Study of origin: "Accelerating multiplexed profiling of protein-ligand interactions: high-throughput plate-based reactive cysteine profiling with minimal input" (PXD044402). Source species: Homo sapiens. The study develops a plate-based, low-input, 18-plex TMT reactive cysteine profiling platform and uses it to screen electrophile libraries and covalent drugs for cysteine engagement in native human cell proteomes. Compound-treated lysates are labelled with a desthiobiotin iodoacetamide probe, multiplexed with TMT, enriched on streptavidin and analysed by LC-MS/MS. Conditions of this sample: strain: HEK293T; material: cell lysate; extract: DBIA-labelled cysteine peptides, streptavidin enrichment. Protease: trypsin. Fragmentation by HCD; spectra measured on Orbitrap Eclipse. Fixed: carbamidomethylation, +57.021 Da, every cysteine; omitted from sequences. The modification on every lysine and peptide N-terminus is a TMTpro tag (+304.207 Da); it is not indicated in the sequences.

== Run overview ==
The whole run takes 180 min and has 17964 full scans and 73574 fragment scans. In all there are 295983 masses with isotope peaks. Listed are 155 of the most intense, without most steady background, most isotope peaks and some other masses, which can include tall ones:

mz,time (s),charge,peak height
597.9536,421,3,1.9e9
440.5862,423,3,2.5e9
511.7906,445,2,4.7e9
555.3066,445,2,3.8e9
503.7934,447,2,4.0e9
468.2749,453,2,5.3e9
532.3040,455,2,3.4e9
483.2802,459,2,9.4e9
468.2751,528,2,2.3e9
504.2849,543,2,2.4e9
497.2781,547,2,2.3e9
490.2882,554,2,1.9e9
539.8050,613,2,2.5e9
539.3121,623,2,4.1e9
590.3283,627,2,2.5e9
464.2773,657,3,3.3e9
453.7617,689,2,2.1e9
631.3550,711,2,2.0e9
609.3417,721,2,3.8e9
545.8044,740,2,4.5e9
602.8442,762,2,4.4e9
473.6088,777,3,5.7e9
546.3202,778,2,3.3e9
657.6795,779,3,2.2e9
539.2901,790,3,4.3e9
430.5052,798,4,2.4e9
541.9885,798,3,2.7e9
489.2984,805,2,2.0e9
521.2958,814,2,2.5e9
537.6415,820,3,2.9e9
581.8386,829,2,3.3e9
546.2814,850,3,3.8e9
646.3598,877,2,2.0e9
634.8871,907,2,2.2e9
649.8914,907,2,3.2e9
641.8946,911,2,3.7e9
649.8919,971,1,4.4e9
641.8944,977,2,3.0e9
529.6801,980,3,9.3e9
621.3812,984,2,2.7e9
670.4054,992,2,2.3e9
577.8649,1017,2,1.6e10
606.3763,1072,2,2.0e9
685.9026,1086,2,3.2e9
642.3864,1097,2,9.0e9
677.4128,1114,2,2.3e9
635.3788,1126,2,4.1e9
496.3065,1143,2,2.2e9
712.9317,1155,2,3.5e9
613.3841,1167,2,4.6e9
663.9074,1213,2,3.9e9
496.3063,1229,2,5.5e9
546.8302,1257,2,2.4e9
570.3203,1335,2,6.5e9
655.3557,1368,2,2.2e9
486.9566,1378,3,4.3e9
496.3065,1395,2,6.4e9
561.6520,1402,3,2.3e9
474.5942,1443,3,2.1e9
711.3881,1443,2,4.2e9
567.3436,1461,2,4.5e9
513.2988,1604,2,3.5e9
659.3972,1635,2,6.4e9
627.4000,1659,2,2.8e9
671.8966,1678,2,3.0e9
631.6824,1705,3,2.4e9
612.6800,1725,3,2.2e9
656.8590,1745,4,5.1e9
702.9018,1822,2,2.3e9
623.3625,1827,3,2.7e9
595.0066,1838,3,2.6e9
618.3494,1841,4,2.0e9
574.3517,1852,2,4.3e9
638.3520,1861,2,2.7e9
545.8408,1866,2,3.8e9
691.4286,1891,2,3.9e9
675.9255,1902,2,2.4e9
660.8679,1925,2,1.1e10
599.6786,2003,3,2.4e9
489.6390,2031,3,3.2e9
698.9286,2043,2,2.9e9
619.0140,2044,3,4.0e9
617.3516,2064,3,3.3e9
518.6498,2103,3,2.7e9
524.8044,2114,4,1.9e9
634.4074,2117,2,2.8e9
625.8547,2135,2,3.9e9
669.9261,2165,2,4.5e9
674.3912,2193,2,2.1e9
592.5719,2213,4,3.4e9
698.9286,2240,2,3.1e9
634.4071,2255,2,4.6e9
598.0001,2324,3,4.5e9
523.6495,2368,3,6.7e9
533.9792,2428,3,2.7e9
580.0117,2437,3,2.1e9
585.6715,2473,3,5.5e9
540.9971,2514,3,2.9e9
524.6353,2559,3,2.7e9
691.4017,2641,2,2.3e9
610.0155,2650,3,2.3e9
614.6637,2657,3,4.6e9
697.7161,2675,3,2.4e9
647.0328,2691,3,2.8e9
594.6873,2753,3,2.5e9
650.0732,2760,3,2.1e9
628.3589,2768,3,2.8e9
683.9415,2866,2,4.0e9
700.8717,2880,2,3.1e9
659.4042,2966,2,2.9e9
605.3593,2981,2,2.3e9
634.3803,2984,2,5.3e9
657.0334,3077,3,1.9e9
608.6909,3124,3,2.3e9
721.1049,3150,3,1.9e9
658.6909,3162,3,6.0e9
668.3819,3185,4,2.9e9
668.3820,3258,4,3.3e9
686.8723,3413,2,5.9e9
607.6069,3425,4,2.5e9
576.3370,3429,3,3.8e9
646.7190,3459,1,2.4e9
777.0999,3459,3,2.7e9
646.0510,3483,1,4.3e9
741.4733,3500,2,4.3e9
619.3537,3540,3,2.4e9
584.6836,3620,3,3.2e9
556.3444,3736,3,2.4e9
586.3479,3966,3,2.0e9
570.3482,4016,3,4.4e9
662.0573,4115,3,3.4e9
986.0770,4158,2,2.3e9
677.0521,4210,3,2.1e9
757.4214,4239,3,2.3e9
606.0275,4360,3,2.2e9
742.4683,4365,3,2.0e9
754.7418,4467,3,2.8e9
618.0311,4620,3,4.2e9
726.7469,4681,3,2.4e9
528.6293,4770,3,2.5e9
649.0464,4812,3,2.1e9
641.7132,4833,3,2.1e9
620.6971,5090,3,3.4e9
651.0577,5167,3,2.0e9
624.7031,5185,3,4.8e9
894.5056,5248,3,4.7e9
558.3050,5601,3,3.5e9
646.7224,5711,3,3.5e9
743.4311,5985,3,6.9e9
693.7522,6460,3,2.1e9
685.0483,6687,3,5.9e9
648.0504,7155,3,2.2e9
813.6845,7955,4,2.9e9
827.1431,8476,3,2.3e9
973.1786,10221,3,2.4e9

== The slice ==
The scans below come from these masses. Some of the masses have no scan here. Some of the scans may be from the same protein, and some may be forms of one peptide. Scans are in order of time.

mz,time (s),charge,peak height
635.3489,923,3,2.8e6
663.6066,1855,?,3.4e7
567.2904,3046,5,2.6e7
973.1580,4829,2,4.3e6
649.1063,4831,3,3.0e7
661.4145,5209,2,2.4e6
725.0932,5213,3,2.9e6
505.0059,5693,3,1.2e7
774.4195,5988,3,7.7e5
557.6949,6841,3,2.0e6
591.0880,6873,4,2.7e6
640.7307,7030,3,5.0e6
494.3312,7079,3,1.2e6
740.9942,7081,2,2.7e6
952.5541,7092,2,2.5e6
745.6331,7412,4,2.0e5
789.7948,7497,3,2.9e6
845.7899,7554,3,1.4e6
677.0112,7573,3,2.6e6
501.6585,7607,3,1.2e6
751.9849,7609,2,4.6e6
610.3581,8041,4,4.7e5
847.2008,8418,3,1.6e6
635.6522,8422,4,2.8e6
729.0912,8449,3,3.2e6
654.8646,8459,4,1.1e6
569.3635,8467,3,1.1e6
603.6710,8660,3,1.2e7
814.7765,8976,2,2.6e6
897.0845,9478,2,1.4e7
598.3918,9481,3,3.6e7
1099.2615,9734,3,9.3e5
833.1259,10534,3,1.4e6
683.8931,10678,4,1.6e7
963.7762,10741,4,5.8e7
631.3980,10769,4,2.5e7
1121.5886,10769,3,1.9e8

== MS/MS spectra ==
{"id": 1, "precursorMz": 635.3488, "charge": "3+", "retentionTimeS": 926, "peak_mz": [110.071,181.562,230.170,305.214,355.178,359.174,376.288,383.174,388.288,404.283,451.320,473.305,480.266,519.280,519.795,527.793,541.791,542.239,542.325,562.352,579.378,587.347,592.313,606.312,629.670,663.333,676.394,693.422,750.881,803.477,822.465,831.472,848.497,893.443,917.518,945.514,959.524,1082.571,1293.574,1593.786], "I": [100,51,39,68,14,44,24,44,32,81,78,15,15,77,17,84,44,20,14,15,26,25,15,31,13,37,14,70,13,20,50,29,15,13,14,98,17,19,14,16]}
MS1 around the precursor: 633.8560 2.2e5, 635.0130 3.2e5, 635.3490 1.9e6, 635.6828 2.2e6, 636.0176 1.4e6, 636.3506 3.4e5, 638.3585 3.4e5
Possible peptides:
1. HFDQIHENQK [0.60]
2. HFDQHIENQK [0.15]
Two adjacent residues could be the other way round.
Fragment assignments for the first candidate: 110.071 imm H, 305.214 intact tag, 451.320 y_1, 480.266 y_5++, 541.791 b_6++, 562.352 y_2-NH3, 579.378 y_2, 606.312 b_7++, 629.670 prec-NH3+++, 663.333 b_8++, 676.394 y_3-NH3, 693.422 y_3, 822.465 y_4, 917.518 a_5, 945.514 b_5, 959.524 y_5, 1082.571 b_6

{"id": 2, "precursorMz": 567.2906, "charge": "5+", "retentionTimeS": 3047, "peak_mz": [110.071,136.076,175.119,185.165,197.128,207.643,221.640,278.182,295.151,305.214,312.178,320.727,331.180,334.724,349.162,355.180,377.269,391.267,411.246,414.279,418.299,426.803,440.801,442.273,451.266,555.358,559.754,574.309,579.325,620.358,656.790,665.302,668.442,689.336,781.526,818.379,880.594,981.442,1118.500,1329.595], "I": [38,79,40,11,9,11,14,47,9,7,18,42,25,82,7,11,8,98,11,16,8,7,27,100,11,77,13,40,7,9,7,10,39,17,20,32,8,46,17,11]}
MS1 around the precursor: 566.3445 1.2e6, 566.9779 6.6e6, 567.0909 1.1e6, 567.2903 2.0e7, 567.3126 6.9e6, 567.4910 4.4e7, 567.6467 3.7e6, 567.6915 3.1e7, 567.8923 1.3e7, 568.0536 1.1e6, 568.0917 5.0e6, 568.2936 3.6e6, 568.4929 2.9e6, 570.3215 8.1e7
Possible peptides:
1. HLILVVNYSCPNHYEDYVHR [0.99]
Fragment assignments: 110.071 imm H, 136.076 imm Y, 175.119 y_1, 221.640 b_1++, 278.182 b_2++, 295.151 y_2-NH3, 305.214 intact tag, 312.178 y_2, 334.724 b_3++, 349.162 internal PNH, 391.267 b_4++, 411.246 y_3, 414.279 a_1, 440.801 b_5++, 442.273 b_1, 555.358 b_2, 559.754 y_8++, 574.309 y_4, 656.790 y_10-NH3++, 665.302 y_10++, 668.442 b_3, 689.336 y_5, 781.526 b_4, 818.379 y_6, 880.594 b_5, 981.442 y_7, 1118.500 y_8, 1329.595 y_10

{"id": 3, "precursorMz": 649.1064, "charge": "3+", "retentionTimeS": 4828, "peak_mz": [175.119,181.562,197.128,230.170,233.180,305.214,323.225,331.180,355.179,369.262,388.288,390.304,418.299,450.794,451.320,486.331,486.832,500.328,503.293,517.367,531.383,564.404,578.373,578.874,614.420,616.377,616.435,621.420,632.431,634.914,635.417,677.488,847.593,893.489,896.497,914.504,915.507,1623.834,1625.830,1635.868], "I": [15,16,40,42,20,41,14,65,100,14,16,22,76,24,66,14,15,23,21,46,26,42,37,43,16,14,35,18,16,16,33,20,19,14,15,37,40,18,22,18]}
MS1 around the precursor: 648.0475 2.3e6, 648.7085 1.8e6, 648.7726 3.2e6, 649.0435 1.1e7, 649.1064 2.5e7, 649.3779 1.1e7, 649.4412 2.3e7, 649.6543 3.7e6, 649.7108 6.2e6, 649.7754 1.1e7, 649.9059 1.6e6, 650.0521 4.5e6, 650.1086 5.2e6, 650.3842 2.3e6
Possible peptides:
1. KYVVGLIIK [0.99]
Fragment assignments: 305.214 intact tag, 369.262 b_1++, 450.794 b_2++, 451.320 y_1, 500.328 b_3++, 564.404 y_2, 578.373 b_5++, 578.874 b_5++ 13C, 634.914 b_6++, 677.488 y_3, 847.593 y_5

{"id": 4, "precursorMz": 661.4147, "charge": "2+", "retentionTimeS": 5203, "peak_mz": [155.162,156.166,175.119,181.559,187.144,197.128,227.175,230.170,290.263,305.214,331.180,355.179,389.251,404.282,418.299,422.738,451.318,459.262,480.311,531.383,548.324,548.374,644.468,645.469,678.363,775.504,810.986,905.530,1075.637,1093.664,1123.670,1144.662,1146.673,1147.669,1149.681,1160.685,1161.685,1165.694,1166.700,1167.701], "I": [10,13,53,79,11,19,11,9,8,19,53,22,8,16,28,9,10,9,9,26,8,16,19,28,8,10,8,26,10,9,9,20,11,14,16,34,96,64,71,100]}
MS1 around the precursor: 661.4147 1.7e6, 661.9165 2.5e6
Possible peptides:
1. LLIMSATLR [0.98]
Fragment assignments: 175.119 y_1, 305.214 intact tag, 389.251 y_3, 418.299 b_1, 531.383 b_2, 644.468 b_3, 678.363 y_6, 775.504 b_4

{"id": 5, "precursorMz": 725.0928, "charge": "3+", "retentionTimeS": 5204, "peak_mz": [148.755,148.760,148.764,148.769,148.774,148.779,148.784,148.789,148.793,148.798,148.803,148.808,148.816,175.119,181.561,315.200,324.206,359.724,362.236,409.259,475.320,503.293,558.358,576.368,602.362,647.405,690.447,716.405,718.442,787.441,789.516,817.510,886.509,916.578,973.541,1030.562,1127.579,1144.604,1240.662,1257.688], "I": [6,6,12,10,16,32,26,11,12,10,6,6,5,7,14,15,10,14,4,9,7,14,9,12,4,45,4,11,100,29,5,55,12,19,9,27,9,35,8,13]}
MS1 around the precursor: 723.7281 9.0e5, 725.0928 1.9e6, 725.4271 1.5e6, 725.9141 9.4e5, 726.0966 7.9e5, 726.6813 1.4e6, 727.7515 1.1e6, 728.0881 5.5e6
Possible peptides:
1. GITAAVVINGSVANVGGTLR [0.99]
Fragment assignments: 175.119 y_1, 362.236 b_1, 475.320 b_2, 503.293 y_5, 558.358 b_3-H2O, 576.368 b_3, 602.362 y_6, 647.405 b_4, 690.447 a_5, 716.405 y_7, 718.442 b_5, 787.441 y_8, 789.516 a_6, 817.510 b_6, 886.509 y_9, 916.578 b_7, 973.541 y_10, 1030.562 y_11, 1127.579 y_12-NH3, 1144.604 y_12, 1240.662 y_13-NH3, 1257.688 y_13

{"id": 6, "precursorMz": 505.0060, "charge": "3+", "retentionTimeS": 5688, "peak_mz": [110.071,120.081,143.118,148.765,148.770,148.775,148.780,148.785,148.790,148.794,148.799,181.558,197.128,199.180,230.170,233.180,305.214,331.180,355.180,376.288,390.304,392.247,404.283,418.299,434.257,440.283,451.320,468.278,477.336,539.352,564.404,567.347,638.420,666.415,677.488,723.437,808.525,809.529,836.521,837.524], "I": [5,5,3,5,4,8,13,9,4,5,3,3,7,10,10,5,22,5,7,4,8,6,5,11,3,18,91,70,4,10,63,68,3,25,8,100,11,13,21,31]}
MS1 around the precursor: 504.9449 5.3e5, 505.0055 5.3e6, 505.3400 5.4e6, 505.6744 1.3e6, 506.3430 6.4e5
Relative to scan 3, the neutral mass is about 432.30 Da lighter. Shared peaks include that scan's y_1, y_2 and y_3.
Possible peptides:
1. YVVGLIIK [0.99]
Fragment assignments: 305.214 intact tag, 440.283 a_1, 451.320 y_1, 468.278 b_1, 539.352 a_2, 564.404 y_2, 567.347 b_2, 638.420 a_3, 666.415 b_3, 677.488 y_3, 723.437 b_4, 808.525 a_5, 836.521 b_5

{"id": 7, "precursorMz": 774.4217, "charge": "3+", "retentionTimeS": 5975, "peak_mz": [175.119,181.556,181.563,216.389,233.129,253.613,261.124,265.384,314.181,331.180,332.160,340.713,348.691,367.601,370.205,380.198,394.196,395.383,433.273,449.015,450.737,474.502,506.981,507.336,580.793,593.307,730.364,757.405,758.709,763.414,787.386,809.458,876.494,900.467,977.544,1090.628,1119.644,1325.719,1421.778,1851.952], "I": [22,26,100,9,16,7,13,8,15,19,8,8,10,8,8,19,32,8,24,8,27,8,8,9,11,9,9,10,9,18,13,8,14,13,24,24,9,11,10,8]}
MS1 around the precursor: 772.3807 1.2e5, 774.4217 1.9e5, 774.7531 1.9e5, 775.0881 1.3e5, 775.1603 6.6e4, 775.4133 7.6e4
Possible peptides:
1. QHGCLPYAITIVASMTVR [0.99]
Fragment assignments: 175.119 y_1, 233.129 internal PY-CO, 261.124 internal PY, 314.181 b_3++, 332.160 internal PYA, 394.196 b_4++, 433.273 b_1, 450.737 b_5++, 580.793 b_7++, 593.307 y_5, 763.414 y_7, 787.386 b_4, 876.494 y_8, 900.467 b_5, 977.544 y_9, 1090.628 y_10, 1421.778 y_13

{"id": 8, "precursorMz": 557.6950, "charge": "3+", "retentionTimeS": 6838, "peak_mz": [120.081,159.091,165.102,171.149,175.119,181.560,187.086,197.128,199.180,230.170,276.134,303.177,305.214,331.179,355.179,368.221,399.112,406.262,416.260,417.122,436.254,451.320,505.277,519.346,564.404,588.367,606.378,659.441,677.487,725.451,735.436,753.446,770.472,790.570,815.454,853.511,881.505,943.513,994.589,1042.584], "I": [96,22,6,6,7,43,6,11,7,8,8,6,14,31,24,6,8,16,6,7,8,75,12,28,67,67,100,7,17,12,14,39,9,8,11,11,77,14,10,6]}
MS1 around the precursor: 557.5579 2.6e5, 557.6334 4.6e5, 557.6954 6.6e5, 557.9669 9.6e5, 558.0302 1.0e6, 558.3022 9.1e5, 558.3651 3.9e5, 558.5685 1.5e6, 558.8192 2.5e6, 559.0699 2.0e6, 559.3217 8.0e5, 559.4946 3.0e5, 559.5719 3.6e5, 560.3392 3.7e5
Possible peptides:
1. TLSFQLLLK [0.99]
Fragment assignments: 120.081 imm F, 276.134 internal FQ, 305.214 intact tag, 406.262 b_1, 451.320 y_1, 519.346 b_2, 564.404 y_2, 588.367 b_3-H2O, 606.378 b_3, 677.487 y_3, 725.451 a_4, 735.436 b_4-H2O, 753.446 b_4, 790.570 y_4, 853.511 a_5, 881.505 b_5, 994.589 b_6

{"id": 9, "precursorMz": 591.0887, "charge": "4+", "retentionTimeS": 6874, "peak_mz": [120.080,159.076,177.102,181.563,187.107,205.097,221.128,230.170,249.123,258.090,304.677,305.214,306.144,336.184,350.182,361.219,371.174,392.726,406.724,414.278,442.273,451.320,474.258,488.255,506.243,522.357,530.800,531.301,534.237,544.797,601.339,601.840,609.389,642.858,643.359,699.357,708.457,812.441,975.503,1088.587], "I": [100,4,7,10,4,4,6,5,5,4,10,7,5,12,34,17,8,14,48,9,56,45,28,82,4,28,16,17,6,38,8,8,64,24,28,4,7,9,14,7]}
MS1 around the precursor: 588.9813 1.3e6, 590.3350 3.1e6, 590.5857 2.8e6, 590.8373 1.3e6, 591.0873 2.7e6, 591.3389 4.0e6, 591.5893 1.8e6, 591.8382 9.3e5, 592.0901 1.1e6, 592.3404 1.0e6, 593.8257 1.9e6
Possible peptides:
1. HPCLYILTFGFVSAK [0.99]
Fragment assignments: 120.080 imm F, 159.076 internal SA, 177.102 internal FG-CO, 187.107 internal VS, 205.097 internal FG, 221.128 internal TF-CO, 249.123 internal TF, 258.090 internal PC, 305.214 intact tag, 306.144 internal TFG, 350.182 b_3++, 371.174 internal PCL, 406.724 b_4++, 414.278 a_1, 442.273 b_1, 451.320 y_1, 488.255 b_5++, 522.357 y_2, 534.237 internal PCLY, 544.797 b_6++, 601.339 b_7++, 601.840 b_7++ 13C, 609.389 y_3, 642.858 b_8-H2O++, 643.359 b_8-H2O++ 13C, 699.357 b_3, 708.457 y_4, 812.441 b_4, 975.503 b_5, 1088.587 b_6

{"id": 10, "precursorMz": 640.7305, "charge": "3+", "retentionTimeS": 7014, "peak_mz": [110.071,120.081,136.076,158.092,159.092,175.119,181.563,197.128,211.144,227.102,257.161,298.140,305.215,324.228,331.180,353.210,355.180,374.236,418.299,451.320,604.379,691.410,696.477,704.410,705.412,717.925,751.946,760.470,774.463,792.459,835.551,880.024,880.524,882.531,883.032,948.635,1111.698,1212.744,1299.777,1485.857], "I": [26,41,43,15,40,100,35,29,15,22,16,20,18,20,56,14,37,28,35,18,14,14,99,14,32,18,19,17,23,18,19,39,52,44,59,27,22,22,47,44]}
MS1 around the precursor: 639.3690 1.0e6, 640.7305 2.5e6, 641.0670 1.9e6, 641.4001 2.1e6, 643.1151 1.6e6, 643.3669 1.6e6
Possible peptides:
1. LWSTYLRPLLVVR [0.99]
Fragment assignments: 136.076 imm Y, 158.092 y_1-NH3, 159.092 imm W, 175.119 y_1, 211.144 internal PL, 257.161 y_2-NH3, 305.215 intact tag, 324.228 internal PLL, 418.299 b_1, 604.379 b_2, 691.410 b_3, 696.477 y_6, 717.925 b_9++, 751.946 y_12++, 774.463 b_10++, 792.459 b_4, 835.551 y_7-NH3, 948.635 y_8-NH3, 1111.698 y_9-NH3, 1212.744 y_10-NH3, 1299.777 y_11-NH3, 1485.857 y_12-NH3

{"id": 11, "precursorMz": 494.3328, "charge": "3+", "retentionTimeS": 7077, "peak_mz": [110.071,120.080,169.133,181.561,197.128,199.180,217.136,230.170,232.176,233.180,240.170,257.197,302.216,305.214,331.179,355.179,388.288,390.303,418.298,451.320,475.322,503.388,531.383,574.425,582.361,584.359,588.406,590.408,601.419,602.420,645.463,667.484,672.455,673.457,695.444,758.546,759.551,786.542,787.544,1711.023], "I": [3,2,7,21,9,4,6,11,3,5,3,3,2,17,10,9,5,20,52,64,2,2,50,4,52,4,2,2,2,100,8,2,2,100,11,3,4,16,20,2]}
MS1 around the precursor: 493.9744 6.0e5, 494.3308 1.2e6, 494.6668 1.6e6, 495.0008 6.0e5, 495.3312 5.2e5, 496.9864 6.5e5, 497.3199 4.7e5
Possible peptides:
1. ILAAIIMK [0.99]
Fragment assignments: 305.214 intact tag, 390.303 a_1, 418.298 b_1, 451.320 y_1, 503.388 a_2, 531.383 b_2, 574.425 a_3, 582.361 y_2, 602.420 b_3, 645.463 a_4, 673.457 b_4, 695.444 y_3, 758.546 a_5, 786.542 b_5

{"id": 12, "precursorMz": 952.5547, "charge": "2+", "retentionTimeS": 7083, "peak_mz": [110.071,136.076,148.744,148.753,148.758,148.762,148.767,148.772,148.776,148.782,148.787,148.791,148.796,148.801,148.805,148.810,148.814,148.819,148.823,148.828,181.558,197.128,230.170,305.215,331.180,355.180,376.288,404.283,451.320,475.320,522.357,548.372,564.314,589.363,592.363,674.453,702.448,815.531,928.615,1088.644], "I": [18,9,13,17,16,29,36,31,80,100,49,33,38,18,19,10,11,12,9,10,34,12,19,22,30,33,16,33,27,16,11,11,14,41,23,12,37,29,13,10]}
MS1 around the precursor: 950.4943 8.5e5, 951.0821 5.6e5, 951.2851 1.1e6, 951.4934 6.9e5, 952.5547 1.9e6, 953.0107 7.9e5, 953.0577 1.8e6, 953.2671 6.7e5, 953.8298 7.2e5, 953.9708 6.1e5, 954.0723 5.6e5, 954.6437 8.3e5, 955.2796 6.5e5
Possible peptides:
1. VANLLLCMYAK [0.99]
Fragment assignments: 136.076 imm Y, 305.215 intact tag, 376.288 a_1, 404.283 b_1, 451.320 y_1, 475.320 b_2, 522.357 y_2, 589.363 b_3, 674.453 a_4, 702.448 b_4, 815.531 b_5, 928.615 b_6, 1088.644 b_7

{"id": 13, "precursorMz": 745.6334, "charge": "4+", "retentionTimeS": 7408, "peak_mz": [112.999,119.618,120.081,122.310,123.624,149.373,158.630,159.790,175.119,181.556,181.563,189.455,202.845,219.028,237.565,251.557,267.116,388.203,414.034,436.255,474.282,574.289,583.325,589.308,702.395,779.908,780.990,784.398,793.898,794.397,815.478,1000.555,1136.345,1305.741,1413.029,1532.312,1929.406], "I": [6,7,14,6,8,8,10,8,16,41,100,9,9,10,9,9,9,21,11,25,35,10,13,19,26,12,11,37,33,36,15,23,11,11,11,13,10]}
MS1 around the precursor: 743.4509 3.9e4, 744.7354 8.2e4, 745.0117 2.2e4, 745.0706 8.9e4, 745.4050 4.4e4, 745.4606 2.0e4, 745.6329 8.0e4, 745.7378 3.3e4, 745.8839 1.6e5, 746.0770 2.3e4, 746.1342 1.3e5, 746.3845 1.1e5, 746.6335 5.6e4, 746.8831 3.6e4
Possible peptides:
1. MFSNPWERPHVMYGQLLDWLR [0.99]
Fragment assignments: 120.081 imm F, 175.119 y_1, 436.255 b_1, 474.282 y_3, 583.325 b_2, 589.308 y_4, 702.395 y_5, 784.398 b_4, 793.898 b_10++, 794.397 b_10++ 13C, 815.478 y_6, 1000.555 y_8

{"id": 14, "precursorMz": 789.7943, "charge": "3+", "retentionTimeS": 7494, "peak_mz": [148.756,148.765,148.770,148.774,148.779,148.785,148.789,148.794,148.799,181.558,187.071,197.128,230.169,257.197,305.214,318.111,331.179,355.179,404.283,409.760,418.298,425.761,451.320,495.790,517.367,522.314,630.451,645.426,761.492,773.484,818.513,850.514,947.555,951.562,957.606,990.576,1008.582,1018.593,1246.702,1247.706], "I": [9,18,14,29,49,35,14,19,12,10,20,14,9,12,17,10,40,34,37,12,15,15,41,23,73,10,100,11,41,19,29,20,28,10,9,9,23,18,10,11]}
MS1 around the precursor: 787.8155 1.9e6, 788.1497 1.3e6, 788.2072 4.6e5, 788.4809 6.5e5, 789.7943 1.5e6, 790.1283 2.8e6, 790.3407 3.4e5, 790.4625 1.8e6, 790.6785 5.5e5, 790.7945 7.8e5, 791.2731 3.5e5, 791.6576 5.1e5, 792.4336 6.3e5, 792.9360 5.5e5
Possible peptides:
1. IVQQIAILM[Oxidation]GCAILPHLR via the M+1 peak [0.55]
Fragment assignments: 305.214 intact tag, 418.298 b_1, 517.367 b_2, 522.314 y_4, 645.426 b_3, 773.484 b_4, 957.606 b_6

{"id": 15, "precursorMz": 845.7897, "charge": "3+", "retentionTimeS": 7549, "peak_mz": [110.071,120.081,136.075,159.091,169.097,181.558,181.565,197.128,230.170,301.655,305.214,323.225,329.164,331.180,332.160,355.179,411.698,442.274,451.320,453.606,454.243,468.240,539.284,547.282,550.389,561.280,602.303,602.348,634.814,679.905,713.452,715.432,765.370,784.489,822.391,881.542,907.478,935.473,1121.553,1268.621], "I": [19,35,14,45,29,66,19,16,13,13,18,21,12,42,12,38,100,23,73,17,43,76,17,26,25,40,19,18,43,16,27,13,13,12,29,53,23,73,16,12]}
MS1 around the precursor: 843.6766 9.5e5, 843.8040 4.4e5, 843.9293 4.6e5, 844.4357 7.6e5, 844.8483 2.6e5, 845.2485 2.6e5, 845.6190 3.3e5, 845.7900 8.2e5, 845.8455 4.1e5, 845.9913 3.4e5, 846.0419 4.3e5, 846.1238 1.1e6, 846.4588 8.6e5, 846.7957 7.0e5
Possible peptides:
1. HCYGLWFICLPAYVK [0.99]
Fragment assignments: 110.071 imm H, 120.081 imm F, 136.075 imm Y, 159.091 imm W, 169.097 internal PA, 301.655 b_2++, 305.214 intact tag, 332.160 internal PAY, 411.698 b_4++, 442.274 b_1, 451.320 y_1, 468.240 b_5++, 550.389 y_2, 561.280 b_6++, 602.303 b_2, 634.814 b_7++, 713.452 y_3, 765.370 b_3, 784.489 y_4, 822.391 b_4, 881.542 y_5, 907.478 a_5, 935.473 b_5, 1121.553 b_6, 1268.621 b_7

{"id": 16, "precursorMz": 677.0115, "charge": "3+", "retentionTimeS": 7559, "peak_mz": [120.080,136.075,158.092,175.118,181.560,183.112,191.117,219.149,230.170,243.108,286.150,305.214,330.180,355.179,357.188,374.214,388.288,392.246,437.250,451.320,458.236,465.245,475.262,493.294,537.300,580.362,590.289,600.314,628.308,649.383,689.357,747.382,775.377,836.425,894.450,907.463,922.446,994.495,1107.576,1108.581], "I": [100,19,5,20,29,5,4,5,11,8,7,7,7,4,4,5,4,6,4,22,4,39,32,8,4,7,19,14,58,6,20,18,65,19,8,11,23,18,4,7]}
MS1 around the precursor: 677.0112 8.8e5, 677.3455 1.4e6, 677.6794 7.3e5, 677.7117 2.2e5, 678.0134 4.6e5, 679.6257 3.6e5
Possible peptides:
1. CYFFLSAFVDTAQR [0.99]
Fragment assignments: 120.080 imm F, 136.075 imm Y, 158.092 y_1-NH3, 175.118 y_1, 286.150 y_2-NH3, 305.214 intact tag, 357.188 y_3-NH3, 374.214 y_3, 437.250 a_1, 458.236 y_4-NH3, 465.245 b_1, 475.262 y_4, 590.289 y_5, 600.314 a_2, 628.308 b_2, 689.357 y_6, 747.382 a_3, 775.377 b_3, 836.425 y_7, 894.450 a_4, 907.463 y_8, 922.446 b_4, 994.495 y_9, 1107.576 y_10

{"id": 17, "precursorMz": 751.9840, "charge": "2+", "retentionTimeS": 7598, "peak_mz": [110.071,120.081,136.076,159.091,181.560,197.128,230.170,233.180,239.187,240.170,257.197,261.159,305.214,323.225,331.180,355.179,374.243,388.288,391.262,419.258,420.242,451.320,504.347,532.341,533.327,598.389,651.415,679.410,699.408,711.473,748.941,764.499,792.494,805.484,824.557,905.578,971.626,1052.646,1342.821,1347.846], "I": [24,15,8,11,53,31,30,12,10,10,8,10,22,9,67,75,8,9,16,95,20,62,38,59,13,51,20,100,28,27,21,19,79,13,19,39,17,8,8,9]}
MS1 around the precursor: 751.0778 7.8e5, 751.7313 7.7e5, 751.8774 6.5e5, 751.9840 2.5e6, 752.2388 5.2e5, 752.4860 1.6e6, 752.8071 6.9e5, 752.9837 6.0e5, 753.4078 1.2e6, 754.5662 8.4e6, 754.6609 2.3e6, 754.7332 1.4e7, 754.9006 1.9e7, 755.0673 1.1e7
Possible peptides:
1. NIFLLFK [0.99]
Fragment assignments: 120.081 imm F, 261.159 internal IF, 305.214 intact tag, 374.243 internal IFL, 391.262 a_1, 419.258 b_1, 451.320 y_1, 504.347 a_2, 532.341 b_2, 598.389 y_2, 651.415 a_3, 679.410 b_3, 711.473 y_3, 764.499 a_4, 792.494 b_4, 824.557 y_4, 905.578 b_5, 971.626 y_5, 1052.646 b_6

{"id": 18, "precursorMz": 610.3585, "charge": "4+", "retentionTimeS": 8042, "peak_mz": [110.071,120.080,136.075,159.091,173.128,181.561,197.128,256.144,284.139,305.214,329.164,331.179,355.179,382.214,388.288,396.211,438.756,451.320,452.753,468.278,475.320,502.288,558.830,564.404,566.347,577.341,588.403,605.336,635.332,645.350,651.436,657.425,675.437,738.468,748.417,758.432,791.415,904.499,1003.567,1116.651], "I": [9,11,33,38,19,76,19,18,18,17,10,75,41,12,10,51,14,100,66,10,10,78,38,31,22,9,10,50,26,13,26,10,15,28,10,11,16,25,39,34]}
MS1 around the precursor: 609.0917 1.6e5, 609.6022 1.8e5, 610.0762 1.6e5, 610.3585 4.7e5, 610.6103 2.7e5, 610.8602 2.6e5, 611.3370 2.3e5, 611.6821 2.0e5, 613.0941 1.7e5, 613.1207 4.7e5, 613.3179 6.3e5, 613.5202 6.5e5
Possible peptides:
1. YHWLVLPWTSISSLK [0.99]
Fragment assignments: 110.071 imm H, 136.075 imm Y, 159.091 imm W, 256.144 internal PW-CO, 284.139 internal PW, 305.214 intact tag, 396.211 b_3++, 451.320 y_1, 452.753 b_4++, 468.278 b_1, 502.288 b_5++, 558.830 b_6++, 564.404 y_2, 577.341 a_2, 605.336 b_2, 651.436 y_3, 738.468 y_4, 791.415 b_3, 904.499 b_4, 1003.567 b_5, 1116.651 b_6

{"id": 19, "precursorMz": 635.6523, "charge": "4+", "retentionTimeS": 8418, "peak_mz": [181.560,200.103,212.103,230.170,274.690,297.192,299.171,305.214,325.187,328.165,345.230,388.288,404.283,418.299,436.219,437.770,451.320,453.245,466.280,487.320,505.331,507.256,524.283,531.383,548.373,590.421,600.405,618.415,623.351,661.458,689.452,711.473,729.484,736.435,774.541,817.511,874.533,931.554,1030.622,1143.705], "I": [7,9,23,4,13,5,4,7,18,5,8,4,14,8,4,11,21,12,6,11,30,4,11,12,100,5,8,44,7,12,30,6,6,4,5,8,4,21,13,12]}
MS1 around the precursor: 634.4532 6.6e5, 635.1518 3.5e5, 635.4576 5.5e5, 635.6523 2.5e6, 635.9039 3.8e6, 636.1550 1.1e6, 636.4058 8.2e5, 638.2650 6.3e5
Possible peptides:
1. VTIAQGGVLPNIQAVLLPK [0.99]
Fragment assignments: 200.103 internal AQ, 212.103 internal PN, 274.690 y_2++, 299.171 internal QAV, 305.214 intact tag, 325.187 internal LPN, 404.283 b_1, 451.320 y_1, 453.245 internal PNIQ, 487.320 b_2-H2O, 505.331 b_2, 524.283 internal PNIQA, 548.373 y_2, 590.421 a_3, 600.405 b_3-H2O, 618.415 b_3, 623.351 internal PNIQAV, 661.458 y_3, 689.452 b_4, 774.541 y_4, 817.511 b_5, 874.533 b_6, 931.554 b_7, 1030.622 b_8, 1143.705 b_9

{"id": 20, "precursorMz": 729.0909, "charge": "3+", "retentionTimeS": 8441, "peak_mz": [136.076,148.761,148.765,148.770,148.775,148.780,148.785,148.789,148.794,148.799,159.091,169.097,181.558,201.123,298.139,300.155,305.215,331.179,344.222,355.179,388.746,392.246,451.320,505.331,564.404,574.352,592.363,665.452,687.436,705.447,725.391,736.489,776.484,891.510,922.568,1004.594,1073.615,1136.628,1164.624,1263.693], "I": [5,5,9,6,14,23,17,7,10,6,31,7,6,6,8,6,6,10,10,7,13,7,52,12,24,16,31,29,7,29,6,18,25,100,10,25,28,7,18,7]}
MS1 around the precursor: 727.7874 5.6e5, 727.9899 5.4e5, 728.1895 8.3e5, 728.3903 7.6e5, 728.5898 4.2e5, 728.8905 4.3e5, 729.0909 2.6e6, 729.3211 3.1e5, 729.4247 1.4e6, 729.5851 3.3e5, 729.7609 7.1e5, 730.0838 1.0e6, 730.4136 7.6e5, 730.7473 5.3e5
Possible peptides:
1. SLSLADLCVWATLK [0.99]
Fragment assignments: 159.091 imm W, 201.123 internal LS, 300.155 internal LAD, 305.215 intact tag, 392.246 b_1, 451.320 y_1, 505.331 b_2, 564.404 y_2, 574.352 b_3-H2O, 592.363 b_3, 665.452 y_3, 687.436 b_4-H2O, 705.447 b_4, 736.489 y_4, 776.484 b_5, 891.510 b_6, 922.568 y_5, 1004.594 b_7, 1136.628 a_8, 1164.624 b_8, 1263.693 b_9

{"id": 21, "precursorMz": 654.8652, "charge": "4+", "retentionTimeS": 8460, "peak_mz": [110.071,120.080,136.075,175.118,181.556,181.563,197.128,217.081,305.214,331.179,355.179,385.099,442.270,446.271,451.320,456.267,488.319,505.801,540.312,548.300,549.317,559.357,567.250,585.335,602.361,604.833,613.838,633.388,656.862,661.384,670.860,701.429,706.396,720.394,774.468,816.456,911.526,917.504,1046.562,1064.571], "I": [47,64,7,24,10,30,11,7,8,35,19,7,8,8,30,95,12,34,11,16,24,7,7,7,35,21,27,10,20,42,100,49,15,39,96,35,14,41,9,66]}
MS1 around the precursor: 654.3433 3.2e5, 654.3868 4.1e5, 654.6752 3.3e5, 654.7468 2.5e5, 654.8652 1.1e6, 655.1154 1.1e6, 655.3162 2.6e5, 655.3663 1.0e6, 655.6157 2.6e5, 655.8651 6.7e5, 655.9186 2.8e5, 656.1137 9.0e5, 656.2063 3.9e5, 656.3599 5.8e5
Possible peptides:
1. ENILHVSENVIFTDVNSILR [0.99]
Fragment assignments: 110.071 imm H, 120.080 imm F, 175.118 y_1, 217.081 internal SE, 305.214 intact tag, 456.267 b_5++, 488.319 y_4, 505.801 b_6++, 540.312 b_7-H2O++, 548.300 b_2, 549.317 b_7++, 585.335 y_5-NH3, 602.361 y_5, 604.833 b_8-H2O++, 613.838 b_8++, 633.388 a_3, 661.384 b_3, 670.860 b_9++, 701.429 y_6, 720.394 b_10++, 774.468 b_4, 816.456 y_7, 911.526 b_5, 917.504 y_8, 1046.562 y_9-H2O, 1064.571 y_9

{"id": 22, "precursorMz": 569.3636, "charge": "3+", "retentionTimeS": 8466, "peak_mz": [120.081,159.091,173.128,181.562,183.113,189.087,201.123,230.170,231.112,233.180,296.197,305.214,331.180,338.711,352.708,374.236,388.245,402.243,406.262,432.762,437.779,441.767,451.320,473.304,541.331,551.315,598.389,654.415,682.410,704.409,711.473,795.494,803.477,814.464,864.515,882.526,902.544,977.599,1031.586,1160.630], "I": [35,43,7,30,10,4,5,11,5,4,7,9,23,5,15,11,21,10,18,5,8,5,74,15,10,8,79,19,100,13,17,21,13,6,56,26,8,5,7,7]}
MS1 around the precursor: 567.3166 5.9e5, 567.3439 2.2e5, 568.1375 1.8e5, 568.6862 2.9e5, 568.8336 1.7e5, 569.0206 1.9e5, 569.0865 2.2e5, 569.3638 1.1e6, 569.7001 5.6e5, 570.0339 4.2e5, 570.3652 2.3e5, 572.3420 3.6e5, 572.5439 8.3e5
Possible peptides:
1. TYIISILFK [0.50]
2. TYLLSLIFK [0.50]
These differ only by I and L, which have the same mass.
Fragment assignments for the first candidate: 120.081 imm F, 173.128 internal IS-CO, 183.113 internal IS-H2O, 201.123 internal IS, 305.214 intact tag, 406.262 b_1, 451.320 y_1, 541.331 a_2, 551.315 b_2-H2O, 598.389 y_2, 654.415 a_3, 682.410 b_3, 711.473 y_3, 795.494 b_4, 864.515 b_5-H2O, 882.526 b_5, 977.599 b_6-H2O

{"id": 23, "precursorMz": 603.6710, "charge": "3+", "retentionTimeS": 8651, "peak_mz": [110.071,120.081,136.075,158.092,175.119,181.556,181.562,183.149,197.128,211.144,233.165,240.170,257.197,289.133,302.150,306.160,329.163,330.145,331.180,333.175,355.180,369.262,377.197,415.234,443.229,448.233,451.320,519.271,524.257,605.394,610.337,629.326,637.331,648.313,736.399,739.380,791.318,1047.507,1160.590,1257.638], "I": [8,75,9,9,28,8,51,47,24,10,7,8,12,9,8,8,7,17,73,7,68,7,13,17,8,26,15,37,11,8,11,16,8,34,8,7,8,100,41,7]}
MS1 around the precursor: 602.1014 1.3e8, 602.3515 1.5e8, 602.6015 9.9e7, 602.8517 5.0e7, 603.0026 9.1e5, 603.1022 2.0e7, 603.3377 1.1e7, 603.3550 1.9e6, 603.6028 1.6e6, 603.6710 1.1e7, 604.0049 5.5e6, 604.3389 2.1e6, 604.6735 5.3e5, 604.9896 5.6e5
Possible peptides: not identified

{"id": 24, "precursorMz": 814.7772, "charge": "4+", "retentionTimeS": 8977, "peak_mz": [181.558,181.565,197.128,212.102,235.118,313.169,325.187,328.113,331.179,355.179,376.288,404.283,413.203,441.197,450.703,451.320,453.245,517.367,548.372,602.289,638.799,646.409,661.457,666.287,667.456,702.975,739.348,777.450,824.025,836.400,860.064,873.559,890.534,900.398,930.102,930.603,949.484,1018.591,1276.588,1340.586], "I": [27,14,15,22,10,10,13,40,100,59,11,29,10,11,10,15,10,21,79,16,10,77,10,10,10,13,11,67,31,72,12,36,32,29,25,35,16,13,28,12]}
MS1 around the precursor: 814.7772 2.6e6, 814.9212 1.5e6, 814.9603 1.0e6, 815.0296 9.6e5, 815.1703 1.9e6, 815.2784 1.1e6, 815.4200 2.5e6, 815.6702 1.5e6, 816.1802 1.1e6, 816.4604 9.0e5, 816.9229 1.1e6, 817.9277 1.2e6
Possible peptides:
1. LLGKVTIAQGGVLPNIQAVLLPK via the M+1 peak [0.90]
Fragment assignments: 325.187 internal LPN, 451.320 y_1, 453.245 internal PNIQ, 548.372 y_2, 661.457 y_3, 667.456 b_7++, 702.975 b_8++, 824.025 b_11++, 873.559 b_12++, 930.102 b_13++, 930.603 b_13++ 13C

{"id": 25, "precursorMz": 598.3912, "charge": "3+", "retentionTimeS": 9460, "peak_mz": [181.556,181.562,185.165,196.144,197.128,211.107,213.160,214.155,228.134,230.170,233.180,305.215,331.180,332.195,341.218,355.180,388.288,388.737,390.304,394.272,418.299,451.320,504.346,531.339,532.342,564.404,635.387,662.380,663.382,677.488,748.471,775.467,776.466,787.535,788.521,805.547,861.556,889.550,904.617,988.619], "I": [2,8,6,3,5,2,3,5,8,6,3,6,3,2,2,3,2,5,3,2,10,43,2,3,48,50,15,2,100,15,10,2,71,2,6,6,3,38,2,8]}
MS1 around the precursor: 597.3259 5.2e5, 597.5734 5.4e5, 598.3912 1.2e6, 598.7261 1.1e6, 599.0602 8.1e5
Possible peptides:
1. LNMILVQILK [0.99]
Fragment assignments: 185.165 internal LV-CO, 213.160 internal LV, 228.134 internal VQ, 305.215 intact tag, 341.218 internal LVQ, 390.304 a_1, 418.299 b_1, 451.320 y_1, 504.346 a_2, 532.342 b_2, 564.404 y_2, 635.387 a_3, 663.382 b_3, 677.488 y_3, 748.471 a_4, 776.466 b_4, 787.535 y_4-H2O, 788.521 y_4-NH3, 805.547 y_4, 861.556 a_5, 889.550 b_5, 904.617 y_5, 988.619 b_6

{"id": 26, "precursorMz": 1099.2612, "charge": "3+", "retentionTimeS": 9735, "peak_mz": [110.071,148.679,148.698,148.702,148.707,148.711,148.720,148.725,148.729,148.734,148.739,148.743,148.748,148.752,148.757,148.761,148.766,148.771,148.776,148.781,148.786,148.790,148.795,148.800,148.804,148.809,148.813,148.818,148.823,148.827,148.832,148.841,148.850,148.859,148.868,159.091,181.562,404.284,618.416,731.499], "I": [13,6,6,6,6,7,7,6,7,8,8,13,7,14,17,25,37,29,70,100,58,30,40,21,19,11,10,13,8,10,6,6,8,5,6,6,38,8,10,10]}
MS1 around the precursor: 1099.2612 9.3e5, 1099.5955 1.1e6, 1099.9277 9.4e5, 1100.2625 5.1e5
Possible peptides: unidentified

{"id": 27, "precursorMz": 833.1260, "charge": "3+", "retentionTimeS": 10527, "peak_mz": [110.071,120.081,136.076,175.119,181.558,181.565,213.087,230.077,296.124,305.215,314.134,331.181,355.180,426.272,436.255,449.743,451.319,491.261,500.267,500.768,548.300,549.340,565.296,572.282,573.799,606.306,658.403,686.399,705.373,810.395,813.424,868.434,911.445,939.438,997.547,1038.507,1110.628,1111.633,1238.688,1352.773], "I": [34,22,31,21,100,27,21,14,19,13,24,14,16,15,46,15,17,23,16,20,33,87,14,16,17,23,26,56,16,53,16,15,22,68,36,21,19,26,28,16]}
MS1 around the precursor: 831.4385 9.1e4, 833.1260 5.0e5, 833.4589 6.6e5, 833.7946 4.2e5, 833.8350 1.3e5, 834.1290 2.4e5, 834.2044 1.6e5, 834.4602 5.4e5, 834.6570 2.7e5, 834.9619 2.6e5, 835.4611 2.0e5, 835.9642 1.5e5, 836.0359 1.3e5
Possible peptides:
1. MLHPDTFIQLALQLAYYR [0.99]
Fragment assignments: 110.071 imm H, 120.081 imm F, 136.076 imm Y, 175.119 y_1, 213.087 internal PD, 296.124 internal PDT-H2O, 305.215 intact tag, 314.134 internal PDT, 426.272 internal IQLA, 436.255 b_1, 449.743 b_5++, 491.261 b_6-H2O++, 500.267 b_6++, 500.768 b_6++ 13C, 549.340 b_2, 572.282 y_4, 573.799 b_7++, 658.403 a_3, 686.399 b_3, 813.424 y_6, 997.547 y_8, 1110.628 y_9, 1238.688 y_10

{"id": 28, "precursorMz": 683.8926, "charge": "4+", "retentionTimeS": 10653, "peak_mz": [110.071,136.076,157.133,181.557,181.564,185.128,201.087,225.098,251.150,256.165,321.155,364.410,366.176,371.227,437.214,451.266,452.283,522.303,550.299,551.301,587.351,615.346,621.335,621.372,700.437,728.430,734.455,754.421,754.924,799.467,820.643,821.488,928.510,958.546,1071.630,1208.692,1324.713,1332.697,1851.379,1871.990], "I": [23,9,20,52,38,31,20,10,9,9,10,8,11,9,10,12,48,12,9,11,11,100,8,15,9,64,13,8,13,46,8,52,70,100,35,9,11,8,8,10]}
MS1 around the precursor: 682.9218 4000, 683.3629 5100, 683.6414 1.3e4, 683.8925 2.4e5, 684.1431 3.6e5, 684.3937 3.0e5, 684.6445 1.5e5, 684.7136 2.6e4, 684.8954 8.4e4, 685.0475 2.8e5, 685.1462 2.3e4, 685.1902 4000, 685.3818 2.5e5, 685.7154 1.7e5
Possible peptides:
1. FYLAELALALDHLHSLGIIYR [0.99]
Fragment assignments: 110.071 imm H, 136.076 imm Y, 157.133 internal LA-CO, 185.128 internal LA, 201.087 internal AE, 225.098 internal HS, 251.150 internal HL, 256.165 internal ALA, 321.155 y_2-NH3, 366.176 internal LDH, 371.227 internal SLGI, 437.214 internal ALDH, 451.266 y_3, 452.283 b_1, 587.351 a_2, 615.346 b_2, 621.372 y_5, 700.437 a_3, 728.430 b_3, 734.455 y_6, 754.421 y_13++, 754.924 y_13++ 13C, 799.467 b_4, 821.488 y_7, 928.510 b_5, 958.546 y_8, 1071.630 y_9, 1208.692 y_10

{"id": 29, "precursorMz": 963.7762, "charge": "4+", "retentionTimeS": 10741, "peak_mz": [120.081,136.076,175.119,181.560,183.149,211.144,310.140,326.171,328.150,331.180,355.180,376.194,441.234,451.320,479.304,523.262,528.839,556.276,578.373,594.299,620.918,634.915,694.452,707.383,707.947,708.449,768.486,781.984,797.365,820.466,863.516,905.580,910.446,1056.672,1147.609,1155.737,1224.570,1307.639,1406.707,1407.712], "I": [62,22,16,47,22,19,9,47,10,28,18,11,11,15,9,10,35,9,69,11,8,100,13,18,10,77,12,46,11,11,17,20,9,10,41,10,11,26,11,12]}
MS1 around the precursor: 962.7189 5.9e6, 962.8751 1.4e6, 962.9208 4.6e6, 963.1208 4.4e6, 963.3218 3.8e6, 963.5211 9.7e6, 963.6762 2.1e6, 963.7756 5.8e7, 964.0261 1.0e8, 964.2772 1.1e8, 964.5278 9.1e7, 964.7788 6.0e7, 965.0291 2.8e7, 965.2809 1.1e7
Possible peptides:
1. GKYVVLFFYPLDFTFVCPTEIIAFSNR [0.99]
Fragment assignments: 120.081 imm F, 136.076 imm Y, 175.119 y_1, 183.149 internal PL-CO, 211.144 internal PL, 310.140 internal PTE-H2O, 326.171 internal PLD, 328.150 internal PTE, 376.194 y_3, 441.234 internal PTEI, 479.304 b_3++, 523.262 y_4, 528.839 b_4++, 578.373 b_5++, 594.299 y_5, 634.915 b_6++, 707.383 y_6, 708.449 b_7++, 781.984 b_8++, 820.466 y_7, 863.516 b_9++, 1056.672 b_4, 1147.609 y_10, 1155.737 b_5, 1307.639 y_11, 1406.707 y_12, 1407.712 y_12 13C

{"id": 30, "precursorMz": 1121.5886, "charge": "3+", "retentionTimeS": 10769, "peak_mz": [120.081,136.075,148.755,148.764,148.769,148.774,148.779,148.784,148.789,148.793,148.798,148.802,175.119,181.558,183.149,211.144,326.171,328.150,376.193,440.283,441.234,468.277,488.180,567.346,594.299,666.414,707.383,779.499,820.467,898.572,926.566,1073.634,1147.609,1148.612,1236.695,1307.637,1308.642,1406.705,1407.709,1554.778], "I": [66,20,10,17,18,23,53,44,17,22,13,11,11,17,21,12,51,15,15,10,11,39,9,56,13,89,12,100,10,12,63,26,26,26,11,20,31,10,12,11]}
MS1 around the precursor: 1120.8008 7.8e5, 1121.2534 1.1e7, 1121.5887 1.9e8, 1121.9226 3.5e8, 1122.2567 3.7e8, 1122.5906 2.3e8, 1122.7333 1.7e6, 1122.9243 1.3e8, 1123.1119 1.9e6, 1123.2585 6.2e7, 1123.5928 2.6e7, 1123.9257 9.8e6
Relative to scan 29, this peptide measures about 489.33 Da lighter. Recurring here: that scan's y_1, y_3, y_5, y_6, y_7, y_10, y_11 and y_12. Shifted by that mass: that scan's b_4 to 567.346 (b_2 here), b_5 to 666.414 (b_3 here).
Possible peptides:
1. YVVLFFYPLDFTFVCPTEIIAFSNR [0.99]
Fragment assignments: 120.081 imm F, 136.075 imm Y, 175.119 y_1, 183.149 internal PL-CO, 211.144 internal PL, 326.171 internal PLD, 328.150 internal PTE, 376.193 y_3, 440.283 a_1, 441.234 internal PTEI, 468.277 b_1, 488.180 internal CPTE, 567.346 b_2, 594.299 y_5, 666.414 b_3, 707.383 y_6, 779.499 b_4, 820.467 y_7, 898.572 a_5, 926.566 b_5, 1073.634 b_6, 1147.609 y_10, 1148.612 y_10 13C, 1236.695 b_7, 1307.637 y_11, 1308.642 y_11 13C, 1406.705 y_12, 1407.709 y_12 13C

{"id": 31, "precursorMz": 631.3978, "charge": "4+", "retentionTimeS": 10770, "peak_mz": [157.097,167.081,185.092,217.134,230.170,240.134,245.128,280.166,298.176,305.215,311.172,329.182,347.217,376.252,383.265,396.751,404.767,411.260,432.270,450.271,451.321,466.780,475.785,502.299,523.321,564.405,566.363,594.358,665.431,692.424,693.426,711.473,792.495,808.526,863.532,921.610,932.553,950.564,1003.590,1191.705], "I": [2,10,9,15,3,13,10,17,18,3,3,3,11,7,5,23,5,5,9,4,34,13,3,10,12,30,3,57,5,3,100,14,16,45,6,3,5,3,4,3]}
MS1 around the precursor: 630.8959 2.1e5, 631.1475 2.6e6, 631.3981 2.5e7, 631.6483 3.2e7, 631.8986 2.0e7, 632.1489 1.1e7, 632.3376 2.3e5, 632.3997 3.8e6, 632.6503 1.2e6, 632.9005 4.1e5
Possible peptides:
1. AFAVVASALGIPSLLPFLK [0.99]
Fragment assignments: 157.097 internal PS-CO, 167.081 internal PS-H2O, 185.092 internal PS, 217.134 internal PF-CO, 245.128 internal PF, 280.166 internal IPS-H2O, 298.176 internal IPS, 305.215 intact tag, 329.182 internal VASA, 376.252 b_1, 404.767 y_4++, 411.260 internal IPSL, 451.321 y_1, 523.321 b_2, 564.405 y_2, 566.363 a_3, 594.358 b_3, 665.431 a_4, 693.426 b_4, 711.473 y_3, 792.495 b_5, 808.526 y_4, 863.532 b_6, 921.610 y_5, 932.553 b_7-H2O, 950.564 b_7, 1003.590 b_8-H2O, 1191.705 b_10

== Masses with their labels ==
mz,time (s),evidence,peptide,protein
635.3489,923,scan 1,HFDQIHENQK (uncertain),-
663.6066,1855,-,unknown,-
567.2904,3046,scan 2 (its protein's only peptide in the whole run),HLILVVNYSCPNHYEDYVHR,DDX46 (rests on one peptide)
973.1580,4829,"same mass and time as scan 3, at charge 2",KYVVGLIIK,XPO1
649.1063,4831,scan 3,KYVVGLIIK,XPO1
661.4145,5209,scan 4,LLIMSATLR,DHX37
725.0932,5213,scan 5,GITAAVVINGSVANVGGTLR,ACOT1
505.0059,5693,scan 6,YVVGLIIK,XPO1
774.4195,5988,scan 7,QHGCLPYAITIVASMTVR,DHX37
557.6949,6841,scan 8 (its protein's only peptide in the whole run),TLSFQLLLK,ZFTRAF1 (rests on one peptide)
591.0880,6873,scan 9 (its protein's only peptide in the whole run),HPCLYILTFGFVSAK,CEPT1 (rests on one peptide)
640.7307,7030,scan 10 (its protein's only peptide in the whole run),LWSTYLRPLLVVR,QPCTL (rests on one peptide)
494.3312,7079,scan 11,ILAAIIMK,ADAR
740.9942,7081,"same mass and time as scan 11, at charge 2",ILAAIIMK,ADAR
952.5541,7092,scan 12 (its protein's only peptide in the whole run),VANLLLCMYAK,LAMTOR2 (rests on one peptide)
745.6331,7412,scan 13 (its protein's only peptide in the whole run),MFSNPWERPHVMYGQLLDWLR,RNF121 (rests on one peptide)
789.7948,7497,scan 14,IVQQIAILM[Oxidation]GCAILPHLR via the M+1 peak (uncertain),"SF3B1, if the peptide is right"
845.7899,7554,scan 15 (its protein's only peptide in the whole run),HCYGLWFICLPAYVK,DENND4A (rests on one peptide)
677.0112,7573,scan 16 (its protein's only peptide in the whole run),CYFFLSAFVDTAQR,BLMH (rests on one peptide)
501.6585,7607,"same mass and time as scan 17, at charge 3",NIFLLFK,ADAR
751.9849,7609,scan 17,NIFLLFK,ADAR
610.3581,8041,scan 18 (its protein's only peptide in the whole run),YHWLVLPWTSISSLK,APTX (rests on one peptide)
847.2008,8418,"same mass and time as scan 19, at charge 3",VTIAQGGVLPNIQAVLLPK,H2AC18 (or a close relative)
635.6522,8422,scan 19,VTIAQGGVLPNIQAVLLPK,H2AC18 (or a close relative)
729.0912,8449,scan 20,SLSLADLCVWATLK,EPRS1
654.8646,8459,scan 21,ENILHVSENVIFTDVNSILR,EPRS1
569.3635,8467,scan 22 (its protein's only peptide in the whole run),TYIISILFK (I or L uncertain),GJA1 (or a close relative) (rests on one peptide)
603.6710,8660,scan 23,unknown,-
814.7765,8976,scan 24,LLGKVTIAQGGVLPNIQAVLLPK via the M+1 peak,H2AC18 (or a close relative)
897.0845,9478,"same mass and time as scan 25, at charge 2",LNMILVQILK,XPO1
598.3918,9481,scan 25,LNMILVQILK,XPO1
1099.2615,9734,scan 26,unknown,-
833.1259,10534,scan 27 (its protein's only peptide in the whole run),MLHPDTFIQLALQLAYYR,CROT (rests on one peptide)
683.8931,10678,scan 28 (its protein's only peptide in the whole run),FYLAELALALDHLHSLGIIYR,RPS6KA2 (or a close relative) (rests on one peptide)
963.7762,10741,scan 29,GKYVVLFFYPLDFTFVCPTEIIAFSNR,PRDX2
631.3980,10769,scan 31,AFAVVASALGIPSLLPFLK,SF3B1
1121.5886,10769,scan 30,YVVLFFYPLDFTFVCPTEIIAFSNR,PRDX2

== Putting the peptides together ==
- Scans 3, 6 and 25: 3 peptides of Exportin-1 (XPO1, O14980). These scans cover residues 104-112 and 130-139 of its 1071 residues.
- Scans 4 and 7: 2 peptides of Probable ATP-dependent RNA helicase DHX37 (DHX37, Q8IY37). These scans cover residues 404-412 and 793-810 of its 1157 residues.
- Scans 11 and 17: 2 peptides of Double-stranded RNA-specific adenosine deaminase (ADAR, P55265). These scans cover residues 868-875 and 1160-1166 of its 1226 residues.
- Scans 19 and 24: 2 peptides of Histone H2A type 2-A (H2AC18, Q6FI13). These scans cover residues 97-119 of its 130 residues. Each could also come from a close relative.
- Scans 20 and 21: 2 peptides of Bifunctional glutamate/proline--tRNA ligase (EPRS1, P07814). These scans cover residues 37-56 and 116-129 of its 1512 residues.
- Scans 29 and 30: 2 peptides of Peroxiredoxin-2 (PRDX2, P32119). These scans cover residues 35-61 of its 198 residues.